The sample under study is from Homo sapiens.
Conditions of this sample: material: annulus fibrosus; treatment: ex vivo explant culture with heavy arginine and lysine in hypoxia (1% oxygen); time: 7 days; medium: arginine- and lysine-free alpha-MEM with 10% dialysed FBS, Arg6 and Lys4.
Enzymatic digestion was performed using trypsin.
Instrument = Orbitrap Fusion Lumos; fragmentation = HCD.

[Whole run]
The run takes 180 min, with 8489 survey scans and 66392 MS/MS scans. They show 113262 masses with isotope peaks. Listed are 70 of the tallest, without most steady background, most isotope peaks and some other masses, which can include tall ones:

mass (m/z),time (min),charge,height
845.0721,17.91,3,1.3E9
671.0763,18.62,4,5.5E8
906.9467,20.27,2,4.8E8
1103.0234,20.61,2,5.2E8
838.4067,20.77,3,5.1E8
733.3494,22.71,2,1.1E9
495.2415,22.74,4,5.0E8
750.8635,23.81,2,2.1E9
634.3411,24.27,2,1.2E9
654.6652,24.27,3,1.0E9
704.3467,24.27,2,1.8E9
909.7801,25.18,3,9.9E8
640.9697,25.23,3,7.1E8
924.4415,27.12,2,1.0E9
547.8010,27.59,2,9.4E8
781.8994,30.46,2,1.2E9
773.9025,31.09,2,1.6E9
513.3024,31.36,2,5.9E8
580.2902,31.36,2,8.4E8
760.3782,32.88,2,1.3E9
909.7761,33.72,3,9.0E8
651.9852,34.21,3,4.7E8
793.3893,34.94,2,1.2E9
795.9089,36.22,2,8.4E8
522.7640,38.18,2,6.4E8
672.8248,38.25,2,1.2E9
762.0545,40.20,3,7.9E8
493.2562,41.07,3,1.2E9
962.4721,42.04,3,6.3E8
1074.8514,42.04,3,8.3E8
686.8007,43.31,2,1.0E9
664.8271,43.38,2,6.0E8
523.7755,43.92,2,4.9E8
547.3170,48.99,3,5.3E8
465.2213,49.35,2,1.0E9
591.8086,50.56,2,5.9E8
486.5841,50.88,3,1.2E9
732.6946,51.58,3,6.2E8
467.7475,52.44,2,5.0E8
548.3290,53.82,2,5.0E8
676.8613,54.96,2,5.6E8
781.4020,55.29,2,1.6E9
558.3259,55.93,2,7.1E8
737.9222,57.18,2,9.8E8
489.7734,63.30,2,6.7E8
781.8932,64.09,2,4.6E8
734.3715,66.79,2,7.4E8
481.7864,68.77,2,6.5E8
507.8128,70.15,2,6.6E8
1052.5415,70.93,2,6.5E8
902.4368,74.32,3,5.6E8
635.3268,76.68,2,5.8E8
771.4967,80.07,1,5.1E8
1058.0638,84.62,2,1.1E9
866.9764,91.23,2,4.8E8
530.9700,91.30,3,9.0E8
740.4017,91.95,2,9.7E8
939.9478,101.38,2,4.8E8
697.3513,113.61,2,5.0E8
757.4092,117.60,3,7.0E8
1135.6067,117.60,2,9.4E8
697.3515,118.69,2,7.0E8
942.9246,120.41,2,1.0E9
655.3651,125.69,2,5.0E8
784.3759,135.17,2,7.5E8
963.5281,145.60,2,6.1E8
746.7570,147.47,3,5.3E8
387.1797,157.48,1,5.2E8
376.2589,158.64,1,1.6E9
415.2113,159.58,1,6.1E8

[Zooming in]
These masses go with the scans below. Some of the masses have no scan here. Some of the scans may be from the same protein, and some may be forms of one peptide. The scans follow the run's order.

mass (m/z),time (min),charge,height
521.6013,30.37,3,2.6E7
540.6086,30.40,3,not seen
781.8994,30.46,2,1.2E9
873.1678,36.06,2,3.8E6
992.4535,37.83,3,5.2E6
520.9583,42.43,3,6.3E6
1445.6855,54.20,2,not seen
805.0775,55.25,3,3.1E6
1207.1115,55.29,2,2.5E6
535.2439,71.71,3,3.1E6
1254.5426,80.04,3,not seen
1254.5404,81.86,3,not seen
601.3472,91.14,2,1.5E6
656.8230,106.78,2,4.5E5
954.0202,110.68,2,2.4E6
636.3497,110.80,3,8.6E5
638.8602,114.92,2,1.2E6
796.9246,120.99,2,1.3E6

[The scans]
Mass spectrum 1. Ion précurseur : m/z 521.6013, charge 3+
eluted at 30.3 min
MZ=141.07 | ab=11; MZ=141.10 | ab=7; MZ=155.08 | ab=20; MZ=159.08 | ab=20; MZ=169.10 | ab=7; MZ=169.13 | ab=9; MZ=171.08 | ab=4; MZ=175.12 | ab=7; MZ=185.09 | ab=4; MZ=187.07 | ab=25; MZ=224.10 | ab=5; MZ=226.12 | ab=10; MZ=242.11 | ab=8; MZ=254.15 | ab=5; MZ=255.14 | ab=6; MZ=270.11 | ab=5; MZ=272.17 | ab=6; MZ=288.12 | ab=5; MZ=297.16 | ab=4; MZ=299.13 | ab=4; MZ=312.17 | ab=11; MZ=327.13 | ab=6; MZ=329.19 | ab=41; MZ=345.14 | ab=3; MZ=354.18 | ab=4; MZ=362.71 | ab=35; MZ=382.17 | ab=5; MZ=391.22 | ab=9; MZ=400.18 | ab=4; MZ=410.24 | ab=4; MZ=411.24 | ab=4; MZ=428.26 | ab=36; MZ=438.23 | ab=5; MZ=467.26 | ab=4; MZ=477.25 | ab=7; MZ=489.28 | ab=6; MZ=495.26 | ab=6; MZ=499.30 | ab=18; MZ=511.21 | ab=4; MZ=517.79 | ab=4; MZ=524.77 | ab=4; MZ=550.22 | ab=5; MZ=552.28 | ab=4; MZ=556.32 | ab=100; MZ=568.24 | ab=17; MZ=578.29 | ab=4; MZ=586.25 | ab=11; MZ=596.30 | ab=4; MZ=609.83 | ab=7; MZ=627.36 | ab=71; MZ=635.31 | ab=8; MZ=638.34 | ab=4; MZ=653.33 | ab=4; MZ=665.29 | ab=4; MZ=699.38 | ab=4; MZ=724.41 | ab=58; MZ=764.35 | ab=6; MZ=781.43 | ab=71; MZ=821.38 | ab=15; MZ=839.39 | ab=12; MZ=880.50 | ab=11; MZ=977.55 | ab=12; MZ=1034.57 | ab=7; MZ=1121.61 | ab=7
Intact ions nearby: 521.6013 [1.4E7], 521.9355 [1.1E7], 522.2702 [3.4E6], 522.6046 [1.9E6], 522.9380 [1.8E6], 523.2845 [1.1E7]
Putative peptide: GETGPSGPVGPAGAVGPR
Confidence: 99%
Also possible: n/a
Fragment ions: {"internal PA-CO": 141.10, "internal GP": 155.08, "a2": 159.08, "internal PA": 169.10, "y1": 175.12, "internal PS": 185.09, "b2": 187.07, "internal GPS-H2O": 224.10, "internal GPA": 226.12, "internal GPS": 242.11, "internal GPV": 254.15, "y2-NH3": 255.14, "b3-H2O": 270.11, "y2": 272.17, "b3": 288.12, "internal PAGA": 297.16, "internal GPSG": 299.13, "y3-NH3": 312.17, "b4-H2O": 327.13, "y3": 329.19, "b4": 345.14, "y8²⁺": 362.71, "y9²⁺": 391.22, "y4-NH3": 411.24, "y4": 428.26, "internal PSGPV": 438.23, "y11²⁺": 489.28, "internal PSGPVG": 495.26, "y5": 499.30, "b6-H2O": 511.21, "y12²⁺": 517.79, "y6": 556.32, "b7-H2O": 568.24, "b7": 586.25, "y14²⁺": 609.83, "y7": 627.36, "y15²⁺": 638.34, "b8-H2O": 665.29, "y8": 724.41, "b9-H2O": 764.35, "y9": 781.43, "b10-H2O": 821.38, "b10": 839.39, "y10": 880.50, "y11": 977.55, "y12": 1034.57, "y13": 1121.61}

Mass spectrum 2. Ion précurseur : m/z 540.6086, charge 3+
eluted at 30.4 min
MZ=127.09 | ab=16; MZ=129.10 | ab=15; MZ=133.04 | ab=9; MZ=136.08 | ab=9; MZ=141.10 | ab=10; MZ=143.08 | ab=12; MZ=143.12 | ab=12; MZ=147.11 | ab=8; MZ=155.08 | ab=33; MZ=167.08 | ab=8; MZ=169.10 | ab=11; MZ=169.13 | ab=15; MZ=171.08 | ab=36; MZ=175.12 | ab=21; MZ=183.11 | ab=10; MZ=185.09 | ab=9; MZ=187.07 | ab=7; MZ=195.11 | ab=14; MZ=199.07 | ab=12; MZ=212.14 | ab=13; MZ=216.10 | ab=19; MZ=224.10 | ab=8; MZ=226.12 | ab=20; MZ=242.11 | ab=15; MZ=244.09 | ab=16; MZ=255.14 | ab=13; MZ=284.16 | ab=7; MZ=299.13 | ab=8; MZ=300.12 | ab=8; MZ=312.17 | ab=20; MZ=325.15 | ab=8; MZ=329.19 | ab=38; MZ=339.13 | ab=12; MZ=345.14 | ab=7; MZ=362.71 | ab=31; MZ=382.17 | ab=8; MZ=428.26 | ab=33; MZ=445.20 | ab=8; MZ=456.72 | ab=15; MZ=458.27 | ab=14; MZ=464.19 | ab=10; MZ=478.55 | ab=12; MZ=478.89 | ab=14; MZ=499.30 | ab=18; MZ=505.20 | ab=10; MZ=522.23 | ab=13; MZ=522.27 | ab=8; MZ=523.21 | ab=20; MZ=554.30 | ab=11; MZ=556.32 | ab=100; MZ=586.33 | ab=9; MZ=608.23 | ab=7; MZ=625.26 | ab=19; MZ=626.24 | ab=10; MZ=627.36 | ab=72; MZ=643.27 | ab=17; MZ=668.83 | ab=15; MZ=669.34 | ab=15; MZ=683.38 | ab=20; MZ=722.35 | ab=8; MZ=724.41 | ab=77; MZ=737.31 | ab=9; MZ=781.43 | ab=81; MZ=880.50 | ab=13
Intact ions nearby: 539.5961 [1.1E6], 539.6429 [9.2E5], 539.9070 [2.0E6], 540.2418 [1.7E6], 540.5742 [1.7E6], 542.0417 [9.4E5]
Against scan 1, the neutral mass is about 57.02 Da heavier. Shared peaks include that scan's y4, y5, y6, y7, y8, y8²⁺, y9 and y10. Shifted by that mass: that scan's b2 to 244.09, b3 to 345.14, b7 to 643.27.
Putative peptide: [Carbamidomethyl]-GETGPSGPVGPAGAVGPR
Confidence: 65%
Also possible: anything else - 35%
Fragment ions: {"internal GP-CO": 127.09, "internal PA-CO": 141.10, "internal GP": 155.08, "internal PS-H2O": 167.08, "internal PA": 169.10, "y1": 175.12, "internal PS": 185.09, "a2": 216.10, "internal GPS-H2O": 224.10, "internal GPA": 226.12, "internal GPS": 242.11, "b2": 244.09, "y2-NH3": 255.14, "internal GPSG": 299.13, "y3-NH3": 312.17, "y3": 329.19, "b3": 345.14, "y8²⁺": 362.71, "y4": 428.26, "y5": 499.30, "y6": 556.32, "b7-H2O": 625.26, "y7": 627.36, "b7": 643.27, "y8": 724.41, "y9": 781.43, "y10": 880.50}

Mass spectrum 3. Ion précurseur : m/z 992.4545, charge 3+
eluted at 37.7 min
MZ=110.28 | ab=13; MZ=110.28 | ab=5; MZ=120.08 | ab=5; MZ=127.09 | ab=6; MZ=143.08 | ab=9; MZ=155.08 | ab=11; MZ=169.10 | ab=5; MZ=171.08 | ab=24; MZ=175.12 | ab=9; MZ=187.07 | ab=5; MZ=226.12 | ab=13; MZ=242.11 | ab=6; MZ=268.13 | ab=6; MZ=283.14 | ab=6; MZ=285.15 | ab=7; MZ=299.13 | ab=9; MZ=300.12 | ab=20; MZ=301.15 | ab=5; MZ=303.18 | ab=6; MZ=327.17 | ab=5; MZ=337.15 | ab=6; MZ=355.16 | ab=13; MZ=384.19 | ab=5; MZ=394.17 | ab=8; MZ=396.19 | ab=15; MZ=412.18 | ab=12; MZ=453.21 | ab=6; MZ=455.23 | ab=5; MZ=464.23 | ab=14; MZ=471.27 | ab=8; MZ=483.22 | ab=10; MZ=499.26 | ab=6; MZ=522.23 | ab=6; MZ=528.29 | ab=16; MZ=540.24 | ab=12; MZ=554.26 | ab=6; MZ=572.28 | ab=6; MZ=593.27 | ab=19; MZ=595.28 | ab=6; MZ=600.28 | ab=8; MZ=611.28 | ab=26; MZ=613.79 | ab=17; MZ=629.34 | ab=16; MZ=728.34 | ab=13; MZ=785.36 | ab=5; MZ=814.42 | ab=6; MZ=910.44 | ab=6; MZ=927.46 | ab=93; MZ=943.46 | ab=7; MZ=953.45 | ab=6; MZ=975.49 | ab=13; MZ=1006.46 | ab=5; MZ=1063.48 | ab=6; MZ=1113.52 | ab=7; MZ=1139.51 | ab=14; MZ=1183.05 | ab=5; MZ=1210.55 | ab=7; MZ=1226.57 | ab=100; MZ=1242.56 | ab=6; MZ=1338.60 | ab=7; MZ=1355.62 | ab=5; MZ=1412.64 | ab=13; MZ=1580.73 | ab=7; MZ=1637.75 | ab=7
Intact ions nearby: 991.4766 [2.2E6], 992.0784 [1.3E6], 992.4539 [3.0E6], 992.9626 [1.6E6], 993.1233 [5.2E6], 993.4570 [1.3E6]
Putative peptide: GP[Oxidation]P[Oxidation]GAAGAP[Oxidation]GPQGFQGPAGEP[Oxidation]GEP[Oxidation]GQTGPAGAR
Confidence: 65%
Also possible: anything else - 35%
Fragment ions: {"immonium F": 120.08, "internal GP-CO": 127.09, "a2": 143.08, "internal GP": 155.08, "internal PA": 169.10, "b2": 171.08, "y1": 175.12, "internal GE": 187.07, "internal PQ": 226.12, "internal P[Oxidation]GA": 242.11, "internal P[Oxidation]GP": 268.13, "internal GPQ": 283.14, "internal P[Oxidation]GQ": 299.13, "internal GEP[Oxidation]": 300.12, "y3": 303.18, "internal TGPA": 327.17, "internal P[Oxidation]P[Oxidation]GA": 355.16, "a5": 384.19, "b5-H2O": 394.17, "internal P[Oxidation]GPQ": 396.19, "b5": 412.18, "internal P[Oxidation]GPQG": 453.21, "y10-H2O²⁺": 455.23, "y10²⁺": 464.23, "y5": 471.27, "b6": 483.22, "b7-H2O": 522.23, "y6": 528.29, "b7": 540.24, "internal P[Oxidation]GQTGP": 554.26, "b8-H2O": 593.27, "internal P[Oxidation]GPQGF": 600.28, "b8": 611.28, "y13²⁺": 613.79, "y7": 629.34, "y9": 814.42, "y10-NH3": 910.44, "y10": 927.46, "b12": 1006.46, "b13": 1063.48, "y12": 1113.52, "y25²⁺": 1183.05, "b14": 1210.55, "y13": 1226.57, "b15": 1338.60, "y14": 1355.62, "y15": 1412.64, "y17": 1580.73, "y18": 1637.75}

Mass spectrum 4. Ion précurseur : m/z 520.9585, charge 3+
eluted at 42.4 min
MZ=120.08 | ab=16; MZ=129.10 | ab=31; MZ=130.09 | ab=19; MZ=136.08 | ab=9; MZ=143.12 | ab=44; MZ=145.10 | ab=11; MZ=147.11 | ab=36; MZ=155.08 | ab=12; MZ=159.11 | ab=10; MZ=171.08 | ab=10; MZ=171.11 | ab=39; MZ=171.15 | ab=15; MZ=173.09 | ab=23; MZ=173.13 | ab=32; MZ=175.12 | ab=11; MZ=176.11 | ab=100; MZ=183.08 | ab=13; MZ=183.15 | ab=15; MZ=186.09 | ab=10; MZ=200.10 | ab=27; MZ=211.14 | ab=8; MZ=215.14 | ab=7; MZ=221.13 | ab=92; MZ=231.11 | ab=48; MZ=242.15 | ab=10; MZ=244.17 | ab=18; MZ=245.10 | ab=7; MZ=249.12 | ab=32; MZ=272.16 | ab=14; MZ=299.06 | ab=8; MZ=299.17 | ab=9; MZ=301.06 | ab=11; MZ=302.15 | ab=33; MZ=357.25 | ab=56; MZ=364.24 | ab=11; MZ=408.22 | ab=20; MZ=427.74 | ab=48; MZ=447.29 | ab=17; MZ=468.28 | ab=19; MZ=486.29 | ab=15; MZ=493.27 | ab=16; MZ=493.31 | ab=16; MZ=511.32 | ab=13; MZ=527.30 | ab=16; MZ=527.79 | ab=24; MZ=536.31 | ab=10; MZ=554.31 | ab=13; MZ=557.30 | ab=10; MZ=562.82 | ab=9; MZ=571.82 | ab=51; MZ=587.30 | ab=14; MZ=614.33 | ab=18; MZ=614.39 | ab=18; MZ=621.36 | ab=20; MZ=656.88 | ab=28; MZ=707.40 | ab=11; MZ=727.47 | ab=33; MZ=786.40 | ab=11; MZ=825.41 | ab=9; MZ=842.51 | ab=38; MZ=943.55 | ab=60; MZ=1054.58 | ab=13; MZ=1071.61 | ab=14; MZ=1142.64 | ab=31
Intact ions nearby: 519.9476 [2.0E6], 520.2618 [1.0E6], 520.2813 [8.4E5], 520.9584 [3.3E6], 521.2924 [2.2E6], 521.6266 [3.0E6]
Putative peptide: FTAVAQTDLKEPLK
Confidence: 99%
Also possible: n/a
Fragment ions: {"immonium F": 120.08, "y1-H2O": 129.10, "y1-NH3": 130.09, "internal AV-CO": 143.12, "internal TA-CO": 145.10, "y1": 147.11, "internal TA-H2O": 155.08, "internal AV": 171.11, "internal TA": 173.09, "internal PL-CO": 183.15, "internal AQ": 200.10, "internal PL": 211.14, "a2": 221.13, "b2-H2O": 231.11, "internal AVA": 242.15, "b2": 249.12, "internal TAV": 272.16, "internal VAQ": 299.17, "b3-H2O": 302.15, "y3": 357.25, "y6²⁺": 364.24, "y4-H2O": 468.28, "y4": 486.29, "y9-H2O²⁺": 527.30, "y9-NH3²⁺": 527.79, "y9²⁺": 536.31, "y10-H2O²⁺": 562.82, "y10²⁺": 571.82, "y5": 614.39, "y11²⁺": 621.36, "y12²⁺": 656.88, "y13²⁺": 707.40, "y6": 727.47, "y8": 943.55, "y9-NH3": 1054.58, "y9": 1071.61, "y10": 1142.64}

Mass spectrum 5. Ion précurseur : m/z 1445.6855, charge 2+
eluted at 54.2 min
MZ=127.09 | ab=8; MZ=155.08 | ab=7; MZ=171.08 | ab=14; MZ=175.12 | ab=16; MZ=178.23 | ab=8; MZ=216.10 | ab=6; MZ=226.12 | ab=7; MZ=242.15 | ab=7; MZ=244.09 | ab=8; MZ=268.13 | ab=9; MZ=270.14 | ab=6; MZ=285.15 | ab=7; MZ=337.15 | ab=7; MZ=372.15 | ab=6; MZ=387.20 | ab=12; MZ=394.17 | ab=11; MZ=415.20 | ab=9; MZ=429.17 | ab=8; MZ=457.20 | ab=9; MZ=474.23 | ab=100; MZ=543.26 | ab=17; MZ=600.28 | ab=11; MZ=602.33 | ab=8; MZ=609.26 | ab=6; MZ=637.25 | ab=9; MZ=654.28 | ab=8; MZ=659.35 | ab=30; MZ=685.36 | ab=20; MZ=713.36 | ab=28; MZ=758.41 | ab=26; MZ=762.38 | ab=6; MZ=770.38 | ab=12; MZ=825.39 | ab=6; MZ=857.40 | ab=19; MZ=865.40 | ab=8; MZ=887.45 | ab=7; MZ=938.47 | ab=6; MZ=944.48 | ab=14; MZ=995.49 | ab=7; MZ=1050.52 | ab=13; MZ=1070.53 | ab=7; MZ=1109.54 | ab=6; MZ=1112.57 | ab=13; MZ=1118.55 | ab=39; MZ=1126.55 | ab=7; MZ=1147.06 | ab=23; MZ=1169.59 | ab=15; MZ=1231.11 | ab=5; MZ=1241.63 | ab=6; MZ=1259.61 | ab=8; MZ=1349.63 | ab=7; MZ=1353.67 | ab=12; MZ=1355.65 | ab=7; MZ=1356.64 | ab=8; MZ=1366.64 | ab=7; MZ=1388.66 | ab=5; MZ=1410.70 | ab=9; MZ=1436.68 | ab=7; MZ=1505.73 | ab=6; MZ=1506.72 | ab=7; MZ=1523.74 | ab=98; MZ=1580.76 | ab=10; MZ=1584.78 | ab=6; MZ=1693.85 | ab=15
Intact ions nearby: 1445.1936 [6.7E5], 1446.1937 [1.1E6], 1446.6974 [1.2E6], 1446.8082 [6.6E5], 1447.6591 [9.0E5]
Putative peptide: GEQGP[Oxidation]P[Oxidation]GPP[Oxidation]GFQGLP[Oxidation]GPSGPAGEVGKP[Oxidation]GER
Confidence: 70%
Also possible: anything else - 30%
Fragment ions: {"internal GP-CO": 127.09, "internal GP": 155.08, "internal GP[Oxidation]": 171.08, "y1": 175.12, "internal GPA": 226.12, "internal KP[Oxidation]": 242.15, "internal P[Oxidation]GP": 268.13, "b4": 372.15, "internal PP[Oxidation]GF": 415.20, "y4-NH3": 457.20, "y4": 474.23, "internal PP[Oxidation]GFQ": 543.26, "internal PP[Oxidation]GFQG": 600.28, "y5": 602.33, "b7-H2O": 637.25, "y6": 659.35, "y7": 758.41, "y16²⁺": 762.38, "y8": 887.45, "y9": 944.48, "y23-H2O²⁺": 1109.54, "y11": 1112.57, "y23²⁺": 1118.55, "y24²⁺": 1147.06, "y12": 1169.59, "y14": 1353.67, "y15": 1410.70, "p-H2O²⁺": 1436.68, "y16-H2O": 1505.73, "y16-NH3": 1506.72, "y16": 1523.74, "y18": 1693.85}

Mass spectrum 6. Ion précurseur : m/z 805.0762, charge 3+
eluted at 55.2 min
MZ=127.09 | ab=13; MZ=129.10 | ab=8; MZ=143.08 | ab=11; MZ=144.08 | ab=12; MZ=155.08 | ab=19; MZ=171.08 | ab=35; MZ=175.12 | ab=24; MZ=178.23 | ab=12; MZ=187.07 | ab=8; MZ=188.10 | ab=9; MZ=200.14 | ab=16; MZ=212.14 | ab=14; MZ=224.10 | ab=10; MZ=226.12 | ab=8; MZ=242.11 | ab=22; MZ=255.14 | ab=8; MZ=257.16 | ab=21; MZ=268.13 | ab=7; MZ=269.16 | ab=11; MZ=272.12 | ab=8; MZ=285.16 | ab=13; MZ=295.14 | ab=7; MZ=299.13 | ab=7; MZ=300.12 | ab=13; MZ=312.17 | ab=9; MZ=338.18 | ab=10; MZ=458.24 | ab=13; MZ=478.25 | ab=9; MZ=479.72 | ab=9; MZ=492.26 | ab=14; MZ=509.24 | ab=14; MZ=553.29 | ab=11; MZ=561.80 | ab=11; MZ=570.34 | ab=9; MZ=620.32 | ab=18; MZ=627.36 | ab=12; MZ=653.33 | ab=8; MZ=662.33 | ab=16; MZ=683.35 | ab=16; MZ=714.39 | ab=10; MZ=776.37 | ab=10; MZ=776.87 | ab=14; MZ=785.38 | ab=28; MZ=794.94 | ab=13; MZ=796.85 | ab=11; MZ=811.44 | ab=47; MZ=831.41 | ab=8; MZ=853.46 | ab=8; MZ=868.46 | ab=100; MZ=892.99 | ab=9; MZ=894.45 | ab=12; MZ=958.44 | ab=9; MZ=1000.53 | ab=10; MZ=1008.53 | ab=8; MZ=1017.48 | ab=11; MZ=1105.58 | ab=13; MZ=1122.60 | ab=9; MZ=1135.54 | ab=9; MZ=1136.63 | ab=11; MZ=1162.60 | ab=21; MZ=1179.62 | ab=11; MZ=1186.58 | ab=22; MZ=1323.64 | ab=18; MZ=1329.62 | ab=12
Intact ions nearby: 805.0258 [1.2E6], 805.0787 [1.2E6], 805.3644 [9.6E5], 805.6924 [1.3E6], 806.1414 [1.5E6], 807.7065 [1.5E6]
Relative to scan 1, this peptide measures about 850.42 Da heavier. Recurring here: scan 1's b2 and y1. Shifted by that mass: scan 1's y2 to 1122.60 (y11 here), y3 to 1179.62 (y12 here).
Putative peptide: GETGPSGPVGPAGAVGPR[Deamidated]GPSGPQGIR
Confidence: 85%
Also possible: anything else - 15%
Fragment ions: {"y1": 175.12, "b2": 187.07, "internal GPS-H2O": 224.10, "internal GPA": 226.12, "internal GPS": 242.11, "internal GAVG": 285.16, "internal GPSG": 299.13, "internal GPR[Deamidated]": 312.17, "y11-NH3²⁺": 553.29, "y11²⁺": 561.80, "y5": 570.34, "y6": 627.36, "y7": 714.39, "y8": 811.44, "y9": 868.46, "y10-NH3": 1008.53, "y11-NH3": 1105.58, "y11": 1122.60, "b14": 1135.54, "y12-NH3": 1162.60, "y12": 1179.62}

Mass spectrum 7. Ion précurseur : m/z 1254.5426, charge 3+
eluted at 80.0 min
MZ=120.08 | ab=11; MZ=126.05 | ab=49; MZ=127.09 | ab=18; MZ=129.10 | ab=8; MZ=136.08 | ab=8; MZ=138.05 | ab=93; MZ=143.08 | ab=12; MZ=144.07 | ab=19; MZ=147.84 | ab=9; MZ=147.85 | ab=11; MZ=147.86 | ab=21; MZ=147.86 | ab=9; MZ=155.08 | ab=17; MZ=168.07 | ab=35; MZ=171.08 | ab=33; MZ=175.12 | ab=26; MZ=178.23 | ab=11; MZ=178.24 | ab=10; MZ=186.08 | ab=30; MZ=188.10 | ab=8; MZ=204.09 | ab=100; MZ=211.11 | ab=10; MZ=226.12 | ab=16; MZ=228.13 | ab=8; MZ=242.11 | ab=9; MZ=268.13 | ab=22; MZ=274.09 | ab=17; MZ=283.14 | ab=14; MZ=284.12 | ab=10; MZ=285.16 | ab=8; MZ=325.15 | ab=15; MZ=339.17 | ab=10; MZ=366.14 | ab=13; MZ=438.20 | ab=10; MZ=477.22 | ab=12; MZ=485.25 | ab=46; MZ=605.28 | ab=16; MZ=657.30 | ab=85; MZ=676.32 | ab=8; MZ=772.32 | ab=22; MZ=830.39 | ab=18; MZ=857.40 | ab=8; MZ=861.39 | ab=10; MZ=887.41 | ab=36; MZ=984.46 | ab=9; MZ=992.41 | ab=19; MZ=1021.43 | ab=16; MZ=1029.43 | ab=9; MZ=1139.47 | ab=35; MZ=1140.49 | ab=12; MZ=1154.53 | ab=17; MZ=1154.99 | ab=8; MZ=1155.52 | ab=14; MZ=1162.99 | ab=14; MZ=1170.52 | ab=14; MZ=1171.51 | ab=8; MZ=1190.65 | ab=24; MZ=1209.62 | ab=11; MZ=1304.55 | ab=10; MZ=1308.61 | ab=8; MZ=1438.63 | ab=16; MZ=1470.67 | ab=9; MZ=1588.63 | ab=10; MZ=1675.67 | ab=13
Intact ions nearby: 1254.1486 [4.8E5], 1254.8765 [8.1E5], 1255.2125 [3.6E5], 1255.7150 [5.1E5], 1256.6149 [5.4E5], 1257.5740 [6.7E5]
Putative peptide: GPQGHQGPAGPP[Oxidation]GP[Oxidation]P[Oxidation]GPP[Oxidation]GP[Oxidation]P[Oxidation]GVSGGGYDFGYDGDFYR
Confidence: 15%
Also possible: GPQGHQGPAGPP[Oxidation]GP[Oxidation]P[Oxidation]GP[Oxidation]P[Oxidation]GPP[Oxidation]GVSGGGYDFGYDGDFYR - 15%; anything else - 70%
Fragment ions for the leading candidate: {"immonium F": 120.08, "a2": 127.09, "immonium Y": 136.08, "b2": 155.08, "y1": 175.12, "internal GPA": 226.12, "internal GPP[Oxidation]": 268.13, "b3": 283.14, "internal P[Oxidation]GP[Oxidation]": 284.12, "internal GPP[Oxidation]G": 325.15, "internal AGPP[Oxidation]": 339.17, "internal P[Oxidation]GPP[Oxidation]G": 438.20, "b5": 477.22, "y3": 485.25, "b6": 605.28, "y5": 657.30, "y6": 772.32, "b9": 830.39, "b10": 887.41, "b11": 984.46, "y8": 992.41, "y19²⁺": 1029.43, "y9": 1139.47, "b13": 1154.53, "y22²⁺": 1162.99, "y25²⁺": 1304.55, "y14": 1588.63, "y15": 1675.67}

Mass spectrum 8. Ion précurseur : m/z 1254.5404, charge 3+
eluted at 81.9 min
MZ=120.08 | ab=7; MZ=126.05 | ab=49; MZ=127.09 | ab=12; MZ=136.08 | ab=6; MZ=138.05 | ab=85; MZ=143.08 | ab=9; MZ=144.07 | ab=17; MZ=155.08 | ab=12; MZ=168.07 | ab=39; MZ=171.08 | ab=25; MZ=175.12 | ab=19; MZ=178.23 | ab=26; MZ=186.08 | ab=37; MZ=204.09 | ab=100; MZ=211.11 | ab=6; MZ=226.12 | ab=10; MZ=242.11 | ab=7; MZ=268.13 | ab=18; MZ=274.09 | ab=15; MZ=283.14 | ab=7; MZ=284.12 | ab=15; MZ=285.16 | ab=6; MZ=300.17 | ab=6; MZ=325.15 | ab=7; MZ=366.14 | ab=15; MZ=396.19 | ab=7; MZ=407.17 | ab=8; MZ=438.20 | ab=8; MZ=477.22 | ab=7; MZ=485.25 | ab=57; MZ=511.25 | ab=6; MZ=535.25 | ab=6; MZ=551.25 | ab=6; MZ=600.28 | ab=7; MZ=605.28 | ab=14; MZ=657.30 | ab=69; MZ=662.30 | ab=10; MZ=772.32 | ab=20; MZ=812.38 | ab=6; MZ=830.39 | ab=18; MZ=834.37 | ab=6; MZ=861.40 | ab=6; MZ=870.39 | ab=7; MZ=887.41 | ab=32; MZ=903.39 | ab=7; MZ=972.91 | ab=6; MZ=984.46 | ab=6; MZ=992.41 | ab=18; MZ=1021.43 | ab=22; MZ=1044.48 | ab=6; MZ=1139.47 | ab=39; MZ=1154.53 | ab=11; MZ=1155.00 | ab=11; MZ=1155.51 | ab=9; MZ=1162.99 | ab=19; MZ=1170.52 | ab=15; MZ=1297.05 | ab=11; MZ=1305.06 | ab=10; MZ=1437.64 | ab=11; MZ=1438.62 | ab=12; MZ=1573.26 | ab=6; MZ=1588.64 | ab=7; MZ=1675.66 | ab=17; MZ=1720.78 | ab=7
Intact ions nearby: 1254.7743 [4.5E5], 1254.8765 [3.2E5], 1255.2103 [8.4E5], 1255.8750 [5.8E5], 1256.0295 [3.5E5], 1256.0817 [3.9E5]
Putative peptide: GPQGHQGPAGPP[Oxidation]GP[Oxidation]P[Oxidation]GP[Oxidation]P[Oxidation]GPP[Oxidation]GVSGGGYDFGYDGDFYR
Confidence: 55%
Also possible: GPQGHQGPAGP[Oxidation]P[Oxidation]GPP[Oxidation]GP[Oxidation]P[Oxidation]GPP[Oxidation]GVSGGGYDFGYDGDFYR - 15%; anything else - 30%
Fragment ions for the leading candidate: {"immonium F": 120.08, "a2": 127.09, "immonium Y": 136.08, "internal P[Oxidation]G-CO": 143.08, "b2": 155.08, "internal P[Oxidation]G": 171.08, "y1": 175.12, "internal PP[Oxidation]": 211.11, "internal PQ": 226.12, "internal GPP[Oxidation]": 268.13, "b3": 283.14, "internal P[Oxidation]GP[Oxidation]": 284.12, "internal GPP[Oxidation]G": 325.15, "internal P[Oxidation]GPP[Oxidation]G": 438.20, "b5": 477.22, "y3": 485.25, "internal PP[Oxidation]GVSG": 511.25, "internal PP[Oxidation]GP[Oxidation]P[Oxidation]G": 551.25, "y4": 600.28, "b6": 605.28, "y5": 657.30, "b7": 662.30, "y6": 772.32, "b9-H2O": 812.38, "b9": 830.39, "b10-NH3": 870.39, "b10": 887.41, "y18²⁺": 972.91, "b11": 984.46, "y8": 992.41, "y19²⁺": 1021.43, "y9": 1139.47, "b13": 1154.53, "y22²⁺": 1162.99, "b16": 1437.64, "y14": 1588.64, "y15": 1675.66}

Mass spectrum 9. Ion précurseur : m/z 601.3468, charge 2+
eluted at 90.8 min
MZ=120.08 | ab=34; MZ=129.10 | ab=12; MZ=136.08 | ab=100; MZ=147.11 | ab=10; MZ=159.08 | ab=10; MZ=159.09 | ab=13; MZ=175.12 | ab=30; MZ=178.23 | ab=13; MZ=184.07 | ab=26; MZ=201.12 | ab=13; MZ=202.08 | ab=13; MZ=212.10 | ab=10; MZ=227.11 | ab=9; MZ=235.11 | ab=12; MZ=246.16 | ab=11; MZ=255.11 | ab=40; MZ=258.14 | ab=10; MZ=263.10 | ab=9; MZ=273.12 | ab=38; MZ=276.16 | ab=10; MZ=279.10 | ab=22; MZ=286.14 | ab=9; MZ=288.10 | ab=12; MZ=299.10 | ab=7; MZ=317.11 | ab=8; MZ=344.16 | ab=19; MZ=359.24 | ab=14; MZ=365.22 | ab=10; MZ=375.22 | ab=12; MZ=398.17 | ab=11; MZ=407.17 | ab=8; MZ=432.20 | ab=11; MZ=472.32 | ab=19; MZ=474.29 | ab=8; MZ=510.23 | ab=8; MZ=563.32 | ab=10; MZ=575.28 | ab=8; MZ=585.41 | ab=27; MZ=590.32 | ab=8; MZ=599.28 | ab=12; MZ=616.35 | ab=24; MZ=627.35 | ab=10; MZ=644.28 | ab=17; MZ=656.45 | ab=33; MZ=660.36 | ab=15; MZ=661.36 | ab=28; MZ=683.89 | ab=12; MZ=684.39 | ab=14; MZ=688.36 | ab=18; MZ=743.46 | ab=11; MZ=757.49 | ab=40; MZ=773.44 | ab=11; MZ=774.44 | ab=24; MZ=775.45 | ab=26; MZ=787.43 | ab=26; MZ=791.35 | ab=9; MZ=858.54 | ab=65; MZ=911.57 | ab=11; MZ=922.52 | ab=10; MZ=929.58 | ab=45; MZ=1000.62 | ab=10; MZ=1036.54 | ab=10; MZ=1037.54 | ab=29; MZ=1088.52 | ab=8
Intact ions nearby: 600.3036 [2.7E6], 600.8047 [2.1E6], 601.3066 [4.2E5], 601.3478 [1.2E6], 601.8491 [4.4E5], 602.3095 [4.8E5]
Putative peptide: [Carbamyl]-ASAATTAILIAR
Confidence: 85%
Also possible: anything else - 15%
Fragment ions: {"y1": 175.12, "b2-H2O": 184.07, "b2": 202.08, "y2": 246.16, "b3-H2O": 255.11, "b3": 273.12, "b4": 344.16, "y3": 359.24, "y4": 472.32, "y5": 585.41, "b7-H2O": 599.28, "y6": 656.45, "y7": 757.49, "y8": 858.54, "y9-H2O": 911.57, "y9": 929.58, "y10": 1000.62}

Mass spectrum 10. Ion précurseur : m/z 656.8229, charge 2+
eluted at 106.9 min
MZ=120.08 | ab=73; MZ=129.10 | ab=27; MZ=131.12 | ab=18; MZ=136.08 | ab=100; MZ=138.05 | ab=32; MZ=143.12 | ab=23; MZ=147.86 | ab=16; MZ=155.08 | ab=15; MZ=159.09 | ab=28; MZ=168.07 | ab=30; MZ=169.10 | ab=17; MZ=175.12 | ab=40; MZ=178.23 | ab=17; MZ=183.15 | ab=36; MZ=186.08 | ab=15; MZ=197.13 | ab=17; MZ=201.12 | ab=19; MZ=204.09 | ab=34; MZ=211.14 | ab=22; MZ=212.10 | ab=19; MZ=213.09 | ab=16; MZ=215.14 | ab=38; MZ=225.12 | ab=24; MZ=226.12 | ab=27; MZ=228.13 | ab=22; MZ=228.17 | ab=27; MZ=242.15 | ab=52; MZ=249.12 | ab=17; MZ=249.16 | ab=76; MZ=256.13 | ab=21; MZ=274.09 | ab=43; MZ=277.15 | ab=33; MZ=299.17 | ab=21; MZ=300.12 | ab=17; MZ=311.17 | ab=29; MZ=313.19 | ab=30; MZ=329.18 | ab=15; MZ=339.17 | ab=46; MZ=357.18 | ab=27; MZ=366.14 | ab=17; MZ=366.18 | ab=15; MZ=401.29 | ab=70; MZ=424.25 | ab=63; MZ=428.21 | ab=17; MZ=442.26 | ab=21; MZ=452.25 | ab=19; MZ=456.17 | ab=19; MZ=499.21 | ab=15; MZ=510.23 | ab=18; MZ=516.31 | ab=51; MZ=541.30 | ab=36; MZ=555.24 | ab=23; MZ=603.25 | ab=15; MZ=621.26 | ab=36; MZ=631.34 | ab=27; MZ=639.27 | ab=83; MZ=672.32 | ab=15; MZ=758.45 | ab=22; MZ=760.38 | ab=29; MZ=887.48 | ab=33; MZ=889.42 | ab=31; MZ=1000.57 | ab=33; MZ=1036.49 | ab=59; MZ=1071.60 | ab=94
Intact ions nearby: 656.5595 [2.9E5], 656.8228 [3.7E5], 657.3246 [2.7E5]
Putative peptide: YLFEEDN[Deamidated]LLR
Confidence: 99%
Also possible: n/a
Fragment ions: {"immonium F": 120.08, "immonium Y": 136.08, "y1": 175.12, "a2": 249.16, "b2": 277.15, "y3": 401.29, "y4": 516.31, "y5": 631.34, "y6": 760.38, "y7": 889.42, "y8": 1036.49}

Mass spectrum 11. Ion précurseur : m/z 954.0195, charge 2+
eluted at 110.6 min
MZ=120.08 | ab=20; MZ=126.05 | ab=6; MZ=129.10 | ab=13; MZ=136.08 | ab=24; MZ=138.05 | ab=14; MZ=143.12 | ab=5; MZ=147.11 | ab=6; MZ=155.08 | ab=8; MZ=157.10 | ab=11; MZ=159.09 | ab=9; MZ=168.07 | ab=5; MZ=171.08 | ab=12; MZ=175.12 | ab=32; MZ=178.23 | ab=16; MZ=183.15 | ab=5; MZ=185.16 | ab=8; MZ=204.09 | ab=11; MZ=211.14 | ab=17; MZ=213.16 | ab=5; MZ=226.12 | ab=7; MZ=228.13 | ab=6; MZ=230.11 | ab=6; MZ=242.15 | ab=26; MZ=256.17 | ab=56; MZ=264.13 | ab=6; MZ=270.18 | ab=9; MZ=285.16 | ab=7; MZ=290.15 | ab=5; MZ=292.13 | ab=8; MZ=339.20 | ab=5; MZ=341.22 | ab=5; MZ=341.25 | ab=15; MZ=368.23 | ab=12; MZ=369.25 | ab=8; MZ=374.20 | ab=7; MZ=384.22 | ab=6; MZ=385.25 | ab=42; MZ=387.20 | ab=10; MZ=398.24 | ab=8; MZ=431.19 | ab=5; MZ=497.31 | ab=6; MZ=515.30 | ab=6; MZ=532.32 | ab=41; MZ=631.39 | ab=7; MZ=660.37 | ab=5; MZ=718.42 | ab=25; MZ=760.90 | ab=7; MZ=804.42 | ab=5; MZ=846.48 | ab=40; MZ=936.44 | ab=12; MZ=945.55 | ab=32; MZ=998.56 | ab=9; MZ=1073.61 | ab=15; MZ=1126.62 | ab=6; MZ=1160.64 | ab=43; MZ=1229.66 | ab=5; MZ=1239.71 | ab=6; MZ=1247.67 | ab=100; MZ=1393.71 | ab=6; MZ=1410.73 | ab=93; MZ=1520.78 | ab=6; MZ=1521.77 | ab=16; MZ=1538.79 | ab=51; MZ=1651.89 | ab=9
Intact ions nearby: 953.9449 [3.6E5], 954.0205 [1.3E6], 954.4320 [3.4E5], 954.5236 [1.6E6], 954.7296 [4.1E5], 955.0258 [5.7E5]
Putative peptide: VGVIQYSSQVQSVFPLR
Confidence: 99%
Also possible: n/a
Fragment ions: {"immonium F": 120.08, "a2": 129.10, "immonium Y": 136.08, "b2": 157.10, "y1": 175.12, "internal PL-CO": 183.15, "internal VI-CO": 185.16, "internal PL": 211.14, "internal VI": 213.16, "internal QV": 228.13, "internal IQ": 242.15, "b3": 256.17, "internal QY-CO": 264.13, "internal GVI": 270.18, "internal QY": 292.13, "internal VIQ": 341.22, "a4": 341.25, "y3-NH3": 368.23, "b4": 369.25, "y3": 385.25, "internal GVIQ": 398.24, "b5": 497.31, "y4-NH3": 515.30, "y4": 532.32, "y5": 631.39, "b6": 660.37, "y6": 718.42, "y13-H2O²⁺": 760.90, "y7": 846.48, "y8": 945.55, "y9": 1073.61, "y10": 1160.64, "y11-H2O": 1229.66, "y11": 1247.67, "y12-NH3": 1393.71, "y12": 1410.73, "y13-H2O": 1520.78, "y13-NH3": 1521.77, "y13": 1538.79, "y14": 1651.89}

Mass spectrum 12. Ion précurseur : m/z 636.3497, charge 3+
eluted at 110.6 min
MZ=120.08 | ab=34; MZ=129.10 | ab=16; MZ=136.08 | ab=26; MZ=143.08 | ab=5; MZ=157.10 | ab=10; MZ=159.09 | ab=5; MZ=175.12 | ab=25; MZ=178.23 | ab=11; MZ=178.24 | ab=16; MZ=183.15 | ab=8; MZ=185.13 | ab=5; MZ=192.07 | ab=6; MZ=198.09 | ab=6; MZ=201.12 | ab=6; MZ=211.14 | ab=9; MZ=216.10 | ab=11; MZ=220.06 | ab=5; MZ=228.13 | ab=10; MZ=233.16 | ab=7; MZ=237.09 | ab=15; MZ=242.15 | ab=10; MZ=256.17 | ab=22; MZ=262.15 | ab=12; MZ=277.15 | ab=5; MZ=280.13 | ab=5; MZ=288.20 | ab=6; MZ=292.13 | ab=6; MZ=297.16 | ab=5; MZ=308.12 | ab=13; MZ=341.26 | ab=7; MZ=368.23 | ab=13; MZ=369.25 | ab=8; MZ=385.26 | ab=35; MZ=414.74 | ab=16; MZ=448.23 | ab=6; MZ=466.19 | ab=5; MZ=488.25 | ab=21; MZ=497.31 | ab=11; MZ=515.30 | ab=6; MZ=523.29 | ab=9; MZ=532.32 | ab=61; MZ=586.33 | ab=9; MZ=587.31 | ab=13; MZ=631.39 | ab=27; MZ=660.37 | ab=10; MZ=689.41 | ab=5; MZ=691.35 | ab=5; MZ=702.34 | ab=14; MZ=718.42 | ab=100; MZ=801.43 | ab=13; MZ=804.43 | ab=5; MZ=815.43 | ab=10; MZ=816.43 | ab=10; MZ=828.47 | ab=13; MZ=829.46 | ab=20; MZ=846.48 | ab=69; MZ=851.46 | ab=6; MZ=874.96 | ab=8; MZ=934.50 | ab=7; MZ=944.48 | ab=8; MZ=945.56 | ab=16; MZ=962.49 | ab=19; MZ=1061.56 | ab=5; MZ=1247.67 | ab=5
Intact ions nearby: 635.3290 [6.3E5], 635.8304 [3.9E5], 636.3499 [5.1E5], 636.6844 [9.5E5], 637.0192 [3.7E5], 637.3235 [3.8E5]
The same neutral mass as scan 11, in a different charge state and at about the same time. Shared peaks include that scan's y1, y3, y4, y5, y6, y7, y8 and y11.
Putative peptide: VGVIQYSSQVQSVFPLR
Confidence: 99%
Also possible: n/a
Fragment ions: {"immonium F": 120.08, "a2": 129.10, "immonium Y": 136.08, "b2": 157.10, "y1": 175.12, "internal PL-CO": 183.15, "internal SQ-H2O": 198.09, "internal PL": 211.14, "internal SQ": 216.10, "internal QV": 228.13, "internal IQ": 242.15, "b3": 256.17, "y2": 288.20, "internal QY": 292.13, "a4": 341.26, "y3-NH3": 368.23, "b4": 369.25, "y3": 385.26, "y7-H2O²⁺": 414.74, "internal QYSS": 466.19, "b5": 497.31, "y4-NH3": 515.30, "y4": 532.32, "y5": 631.39, "b6": 660.37, "y6": 718.42, "b8-H2O": 816.43, "y7-H2O": 828.47, "y7-NH3": 829.46, "y7": 846.48, "a9": 934.50, "b9-H2O": 944.48, "y8": 945.56, "b9": 962.49, "b10": 1061.56, "y11": 1247.67}

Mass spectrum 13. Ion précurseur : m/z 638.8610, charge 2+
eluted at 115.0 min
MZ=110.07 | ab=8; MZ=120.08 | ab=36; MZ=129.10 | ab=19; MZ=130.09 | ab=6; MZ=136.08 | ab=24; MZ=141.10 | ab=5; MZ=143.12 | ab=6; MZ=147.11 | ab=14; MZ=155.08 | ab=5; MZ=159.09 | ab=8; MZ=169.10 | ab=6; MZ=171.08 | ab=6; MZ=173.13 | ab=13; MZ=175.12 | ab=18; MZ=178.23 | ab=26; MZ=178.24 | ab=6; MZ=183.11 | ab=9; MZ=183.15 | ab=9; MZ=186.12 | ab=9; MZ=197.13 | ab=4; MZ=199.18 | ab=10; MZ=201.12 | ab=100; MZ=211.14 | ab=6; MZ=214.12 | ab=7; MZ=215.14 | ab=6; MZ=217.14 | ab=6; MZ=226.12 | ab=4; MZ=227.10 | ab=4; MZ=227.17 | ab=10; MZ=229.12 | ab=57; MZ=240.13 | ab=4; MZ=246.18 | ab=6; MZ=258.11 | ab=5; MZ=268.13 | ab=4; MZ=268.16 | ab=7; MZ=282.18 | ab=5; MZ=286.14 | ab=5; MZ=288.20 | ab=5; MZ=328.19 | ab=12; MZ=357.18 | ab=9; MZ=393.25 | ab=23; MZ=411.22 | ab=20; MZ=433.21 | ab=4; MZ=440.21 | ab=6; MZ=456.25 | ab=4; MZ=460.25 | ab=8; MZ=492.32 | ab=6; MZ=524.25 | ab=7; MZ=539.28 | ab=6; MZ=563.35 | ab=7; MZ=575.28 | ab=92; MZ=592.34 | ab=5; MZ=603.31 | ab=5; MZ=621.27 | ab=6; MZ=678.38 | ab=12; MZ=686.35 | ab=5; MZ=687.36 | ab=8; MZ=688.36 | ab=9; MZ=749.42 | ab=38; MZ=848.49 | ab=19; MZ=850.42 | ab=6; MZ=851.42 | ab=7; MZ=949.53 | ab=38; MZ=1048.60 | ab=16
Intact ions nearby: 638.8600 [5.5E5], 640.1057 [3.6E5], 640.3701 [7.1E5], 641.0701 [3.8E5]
Putative peptide: DIVTVAN[Deamidated]AVFVK
Confidence: 99%
Also possible: n/a
Fragment ions: {"immonium F": 120.08, "y1-H2O": 129.10, "y1-NH3": 130.09, "y1": 147.11, "a2": 201.12, "b2": 229.12, "y2": 246.18, "internal AN[Deamidated]A": 258.11, "internal VAN[Deamidated]": 286.14, "b3": 328.19, "internal VAN[Deamidated]A": 357.18, "y3": 393.25, "b4-H2O": 411.22, "internal N[Deamidated]AVF": 433.21, "y4": 492.32, "y5": 563.35, "y6": 678.38, "y7": 749.42, "y8": 848.49, "y9": 949.53, "y10": 1048.60}

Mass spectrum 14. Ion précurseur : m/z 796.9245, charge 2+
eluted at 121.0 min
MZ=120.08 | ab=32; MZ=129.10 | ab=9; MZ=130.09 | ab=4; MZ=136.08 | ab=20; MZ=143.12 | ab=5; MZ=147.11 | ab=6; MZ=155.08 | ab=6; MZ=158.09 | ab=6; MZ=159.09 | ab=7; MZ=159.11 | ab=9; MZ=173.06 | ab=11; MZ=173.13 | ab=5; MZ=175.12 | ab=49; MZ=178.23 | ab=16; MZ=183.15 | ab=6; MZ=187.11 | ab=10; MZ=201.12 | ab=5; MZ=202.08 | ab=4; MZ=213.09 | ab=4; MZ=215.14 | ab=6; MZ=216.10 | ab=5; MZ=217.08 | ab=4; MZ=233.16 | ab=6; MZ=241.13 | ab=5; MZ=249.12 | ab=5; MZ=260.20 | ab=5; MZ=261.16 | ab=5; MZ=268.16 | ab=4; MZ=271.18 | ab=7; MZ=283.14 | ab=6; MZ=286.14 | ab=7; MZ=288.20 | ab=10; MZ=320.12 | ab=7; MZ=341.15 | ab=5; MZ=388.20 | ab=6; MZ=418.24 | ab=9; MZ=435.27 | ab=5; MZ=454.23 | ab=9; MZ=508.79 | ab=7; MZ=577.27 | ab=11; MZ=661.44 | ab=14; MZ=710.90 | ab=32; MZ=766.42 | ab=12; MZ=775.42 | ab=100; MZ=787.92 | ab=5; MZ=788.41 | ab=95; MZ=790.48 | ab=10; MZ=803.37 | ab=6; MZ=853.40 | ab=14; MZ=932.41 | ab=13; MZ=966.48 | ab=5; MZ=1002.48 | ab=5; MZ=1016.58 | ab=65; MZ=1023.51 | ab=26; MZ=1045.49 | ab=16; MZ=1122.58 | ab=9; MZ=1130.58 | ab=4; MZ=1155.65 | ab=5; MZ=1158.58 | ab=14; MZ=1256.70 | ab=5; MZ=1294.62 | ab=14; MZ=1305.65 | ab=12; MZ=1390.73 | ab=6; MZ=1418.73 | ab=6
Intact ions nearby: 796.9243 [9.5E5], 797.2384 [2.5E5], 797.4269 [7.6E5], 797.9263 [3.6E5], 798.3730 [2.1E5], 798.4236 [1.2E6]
Putative peptide: [Carbamyl]-EFTRPEEIIFLR
Confidence: 85%
Also possible: anything else - 15%
Fragment ions: {"immonium F": 120.08, "y1-NH3": 158.09, "b1": 173.06, "y1": 175.12, "internal IF-CO": 233.16, "internal FT": 249.12, "internal IF": 261.16, "y2-NH3": 271.18, "y2": 288.20, "b2": 320.12, "y3-NH3": 418.24, "y3": 435.27, "y8²⁺": 508.79, "b4": 577.27, "y5": 661.44, "y11²⁺": 710.90, "p-H2O²⁺": 787.92, "p-NH3²⁺": 788.41, "y6": 790.48, "b6": 803.37, "b7": 932.41, "y8": 1016.58, "b8": 1045.49, "a9": 1130.58, "y9-NH3": 1155.65, "b9": 1158.58, "y10-NH3": 1256.70, "b10": 1305.65, "a11": 1390.73, "b11": 1418.73}

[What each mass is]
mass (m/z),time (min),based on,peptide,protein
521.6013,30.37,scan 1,GETGPSGPVGPAGAVGPR,COL1A2
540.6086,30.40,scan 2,[Carbamidomethyl]-GETGPSGPVGPAGAVGPR (uncertain),"COL1A2, if the peptide is right"
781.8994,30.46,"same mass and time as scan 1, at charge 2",GETGPSGPVGPAGAVGPR,COL1A2
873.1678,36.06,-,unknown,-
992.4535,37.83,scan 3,GP[Oxidation]P[Oxidation]GAAGAP[Oxidation]GPQGFQGPAGEP[Oxidation]GEP[Oxidation]GQTGPAGAR (uncertain),"COL1A2, if the peptide is right"
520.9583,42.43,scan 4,FTAVAQTDLKEPLK,SERPINE2
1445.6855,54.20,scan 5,GEQGP[Oxidation]P[Oxidation]GPP[Oxidation]GFQGLP[Oxidation]GPSGPAGEVGKP[Oxidation]GER (uncertain),"COL1A2, if the peptide is right"
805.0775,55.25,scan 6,GETGPSGPVGPAGAVGPR[Deamidated]GPSGPQGIR,COL1A2
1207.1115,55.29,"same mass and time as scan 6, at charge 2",GETGPSGPVGPAGAVGPR[Deamidated]GPSGPQGIR,COL1A2
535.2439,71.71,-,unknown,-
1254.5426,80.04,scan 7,GPQGHQGPAGPP[Oxidation]GP[Oxidation]P[Oxidation]GPP[Oxidation]GP[Oxidation]P[Oxidation]GVSGGGYDFGYDGDFYR (only a guess),"COL1A2, if the peptide is right"
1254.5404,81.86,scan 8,GPQGHQGPAGPP[Oxidation]GP[Oxidation]P[Oxidation]GP[Oxidation]P[Oxidation]GPP[Oxidation]GVSGGGYDFGYDGDFYR (uncertain),"COL1A2, if the peptide is right"
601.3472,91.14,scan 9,[Carbamyl]-ASAATTAILIAR,SERPINE2
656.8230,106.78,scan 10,YLFEEDN[Deamidated]LLR,MATN2
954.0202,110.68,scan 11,VGVIQYSSQVQSVFPLR,MATN4
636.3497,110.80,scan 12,VGVIQYSSQVQSVFPLR,MATN4
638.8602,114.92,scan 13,DIVTVAN[Deamidated]AVFVK,SERPINE2
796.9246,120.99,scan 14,[Carbamyl]-EFTRPEEIIFLR,FBLN1

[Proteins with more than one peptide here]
- Scans 1 and 6: 2 peptides of Collagen alpha-2(I) chain (COL1A2, P08123). These scans cover residues 979-1005 of its 1366 residues. Scans 2, 3, 5, 7 and 8 may belong here too.
- Scans 4, 9 and 13: 3 peptides of Glia-derived nexin (SERPINE2, P07093). These scans cover residues 106-117, 296-309 and 354-365 of its 398 residues.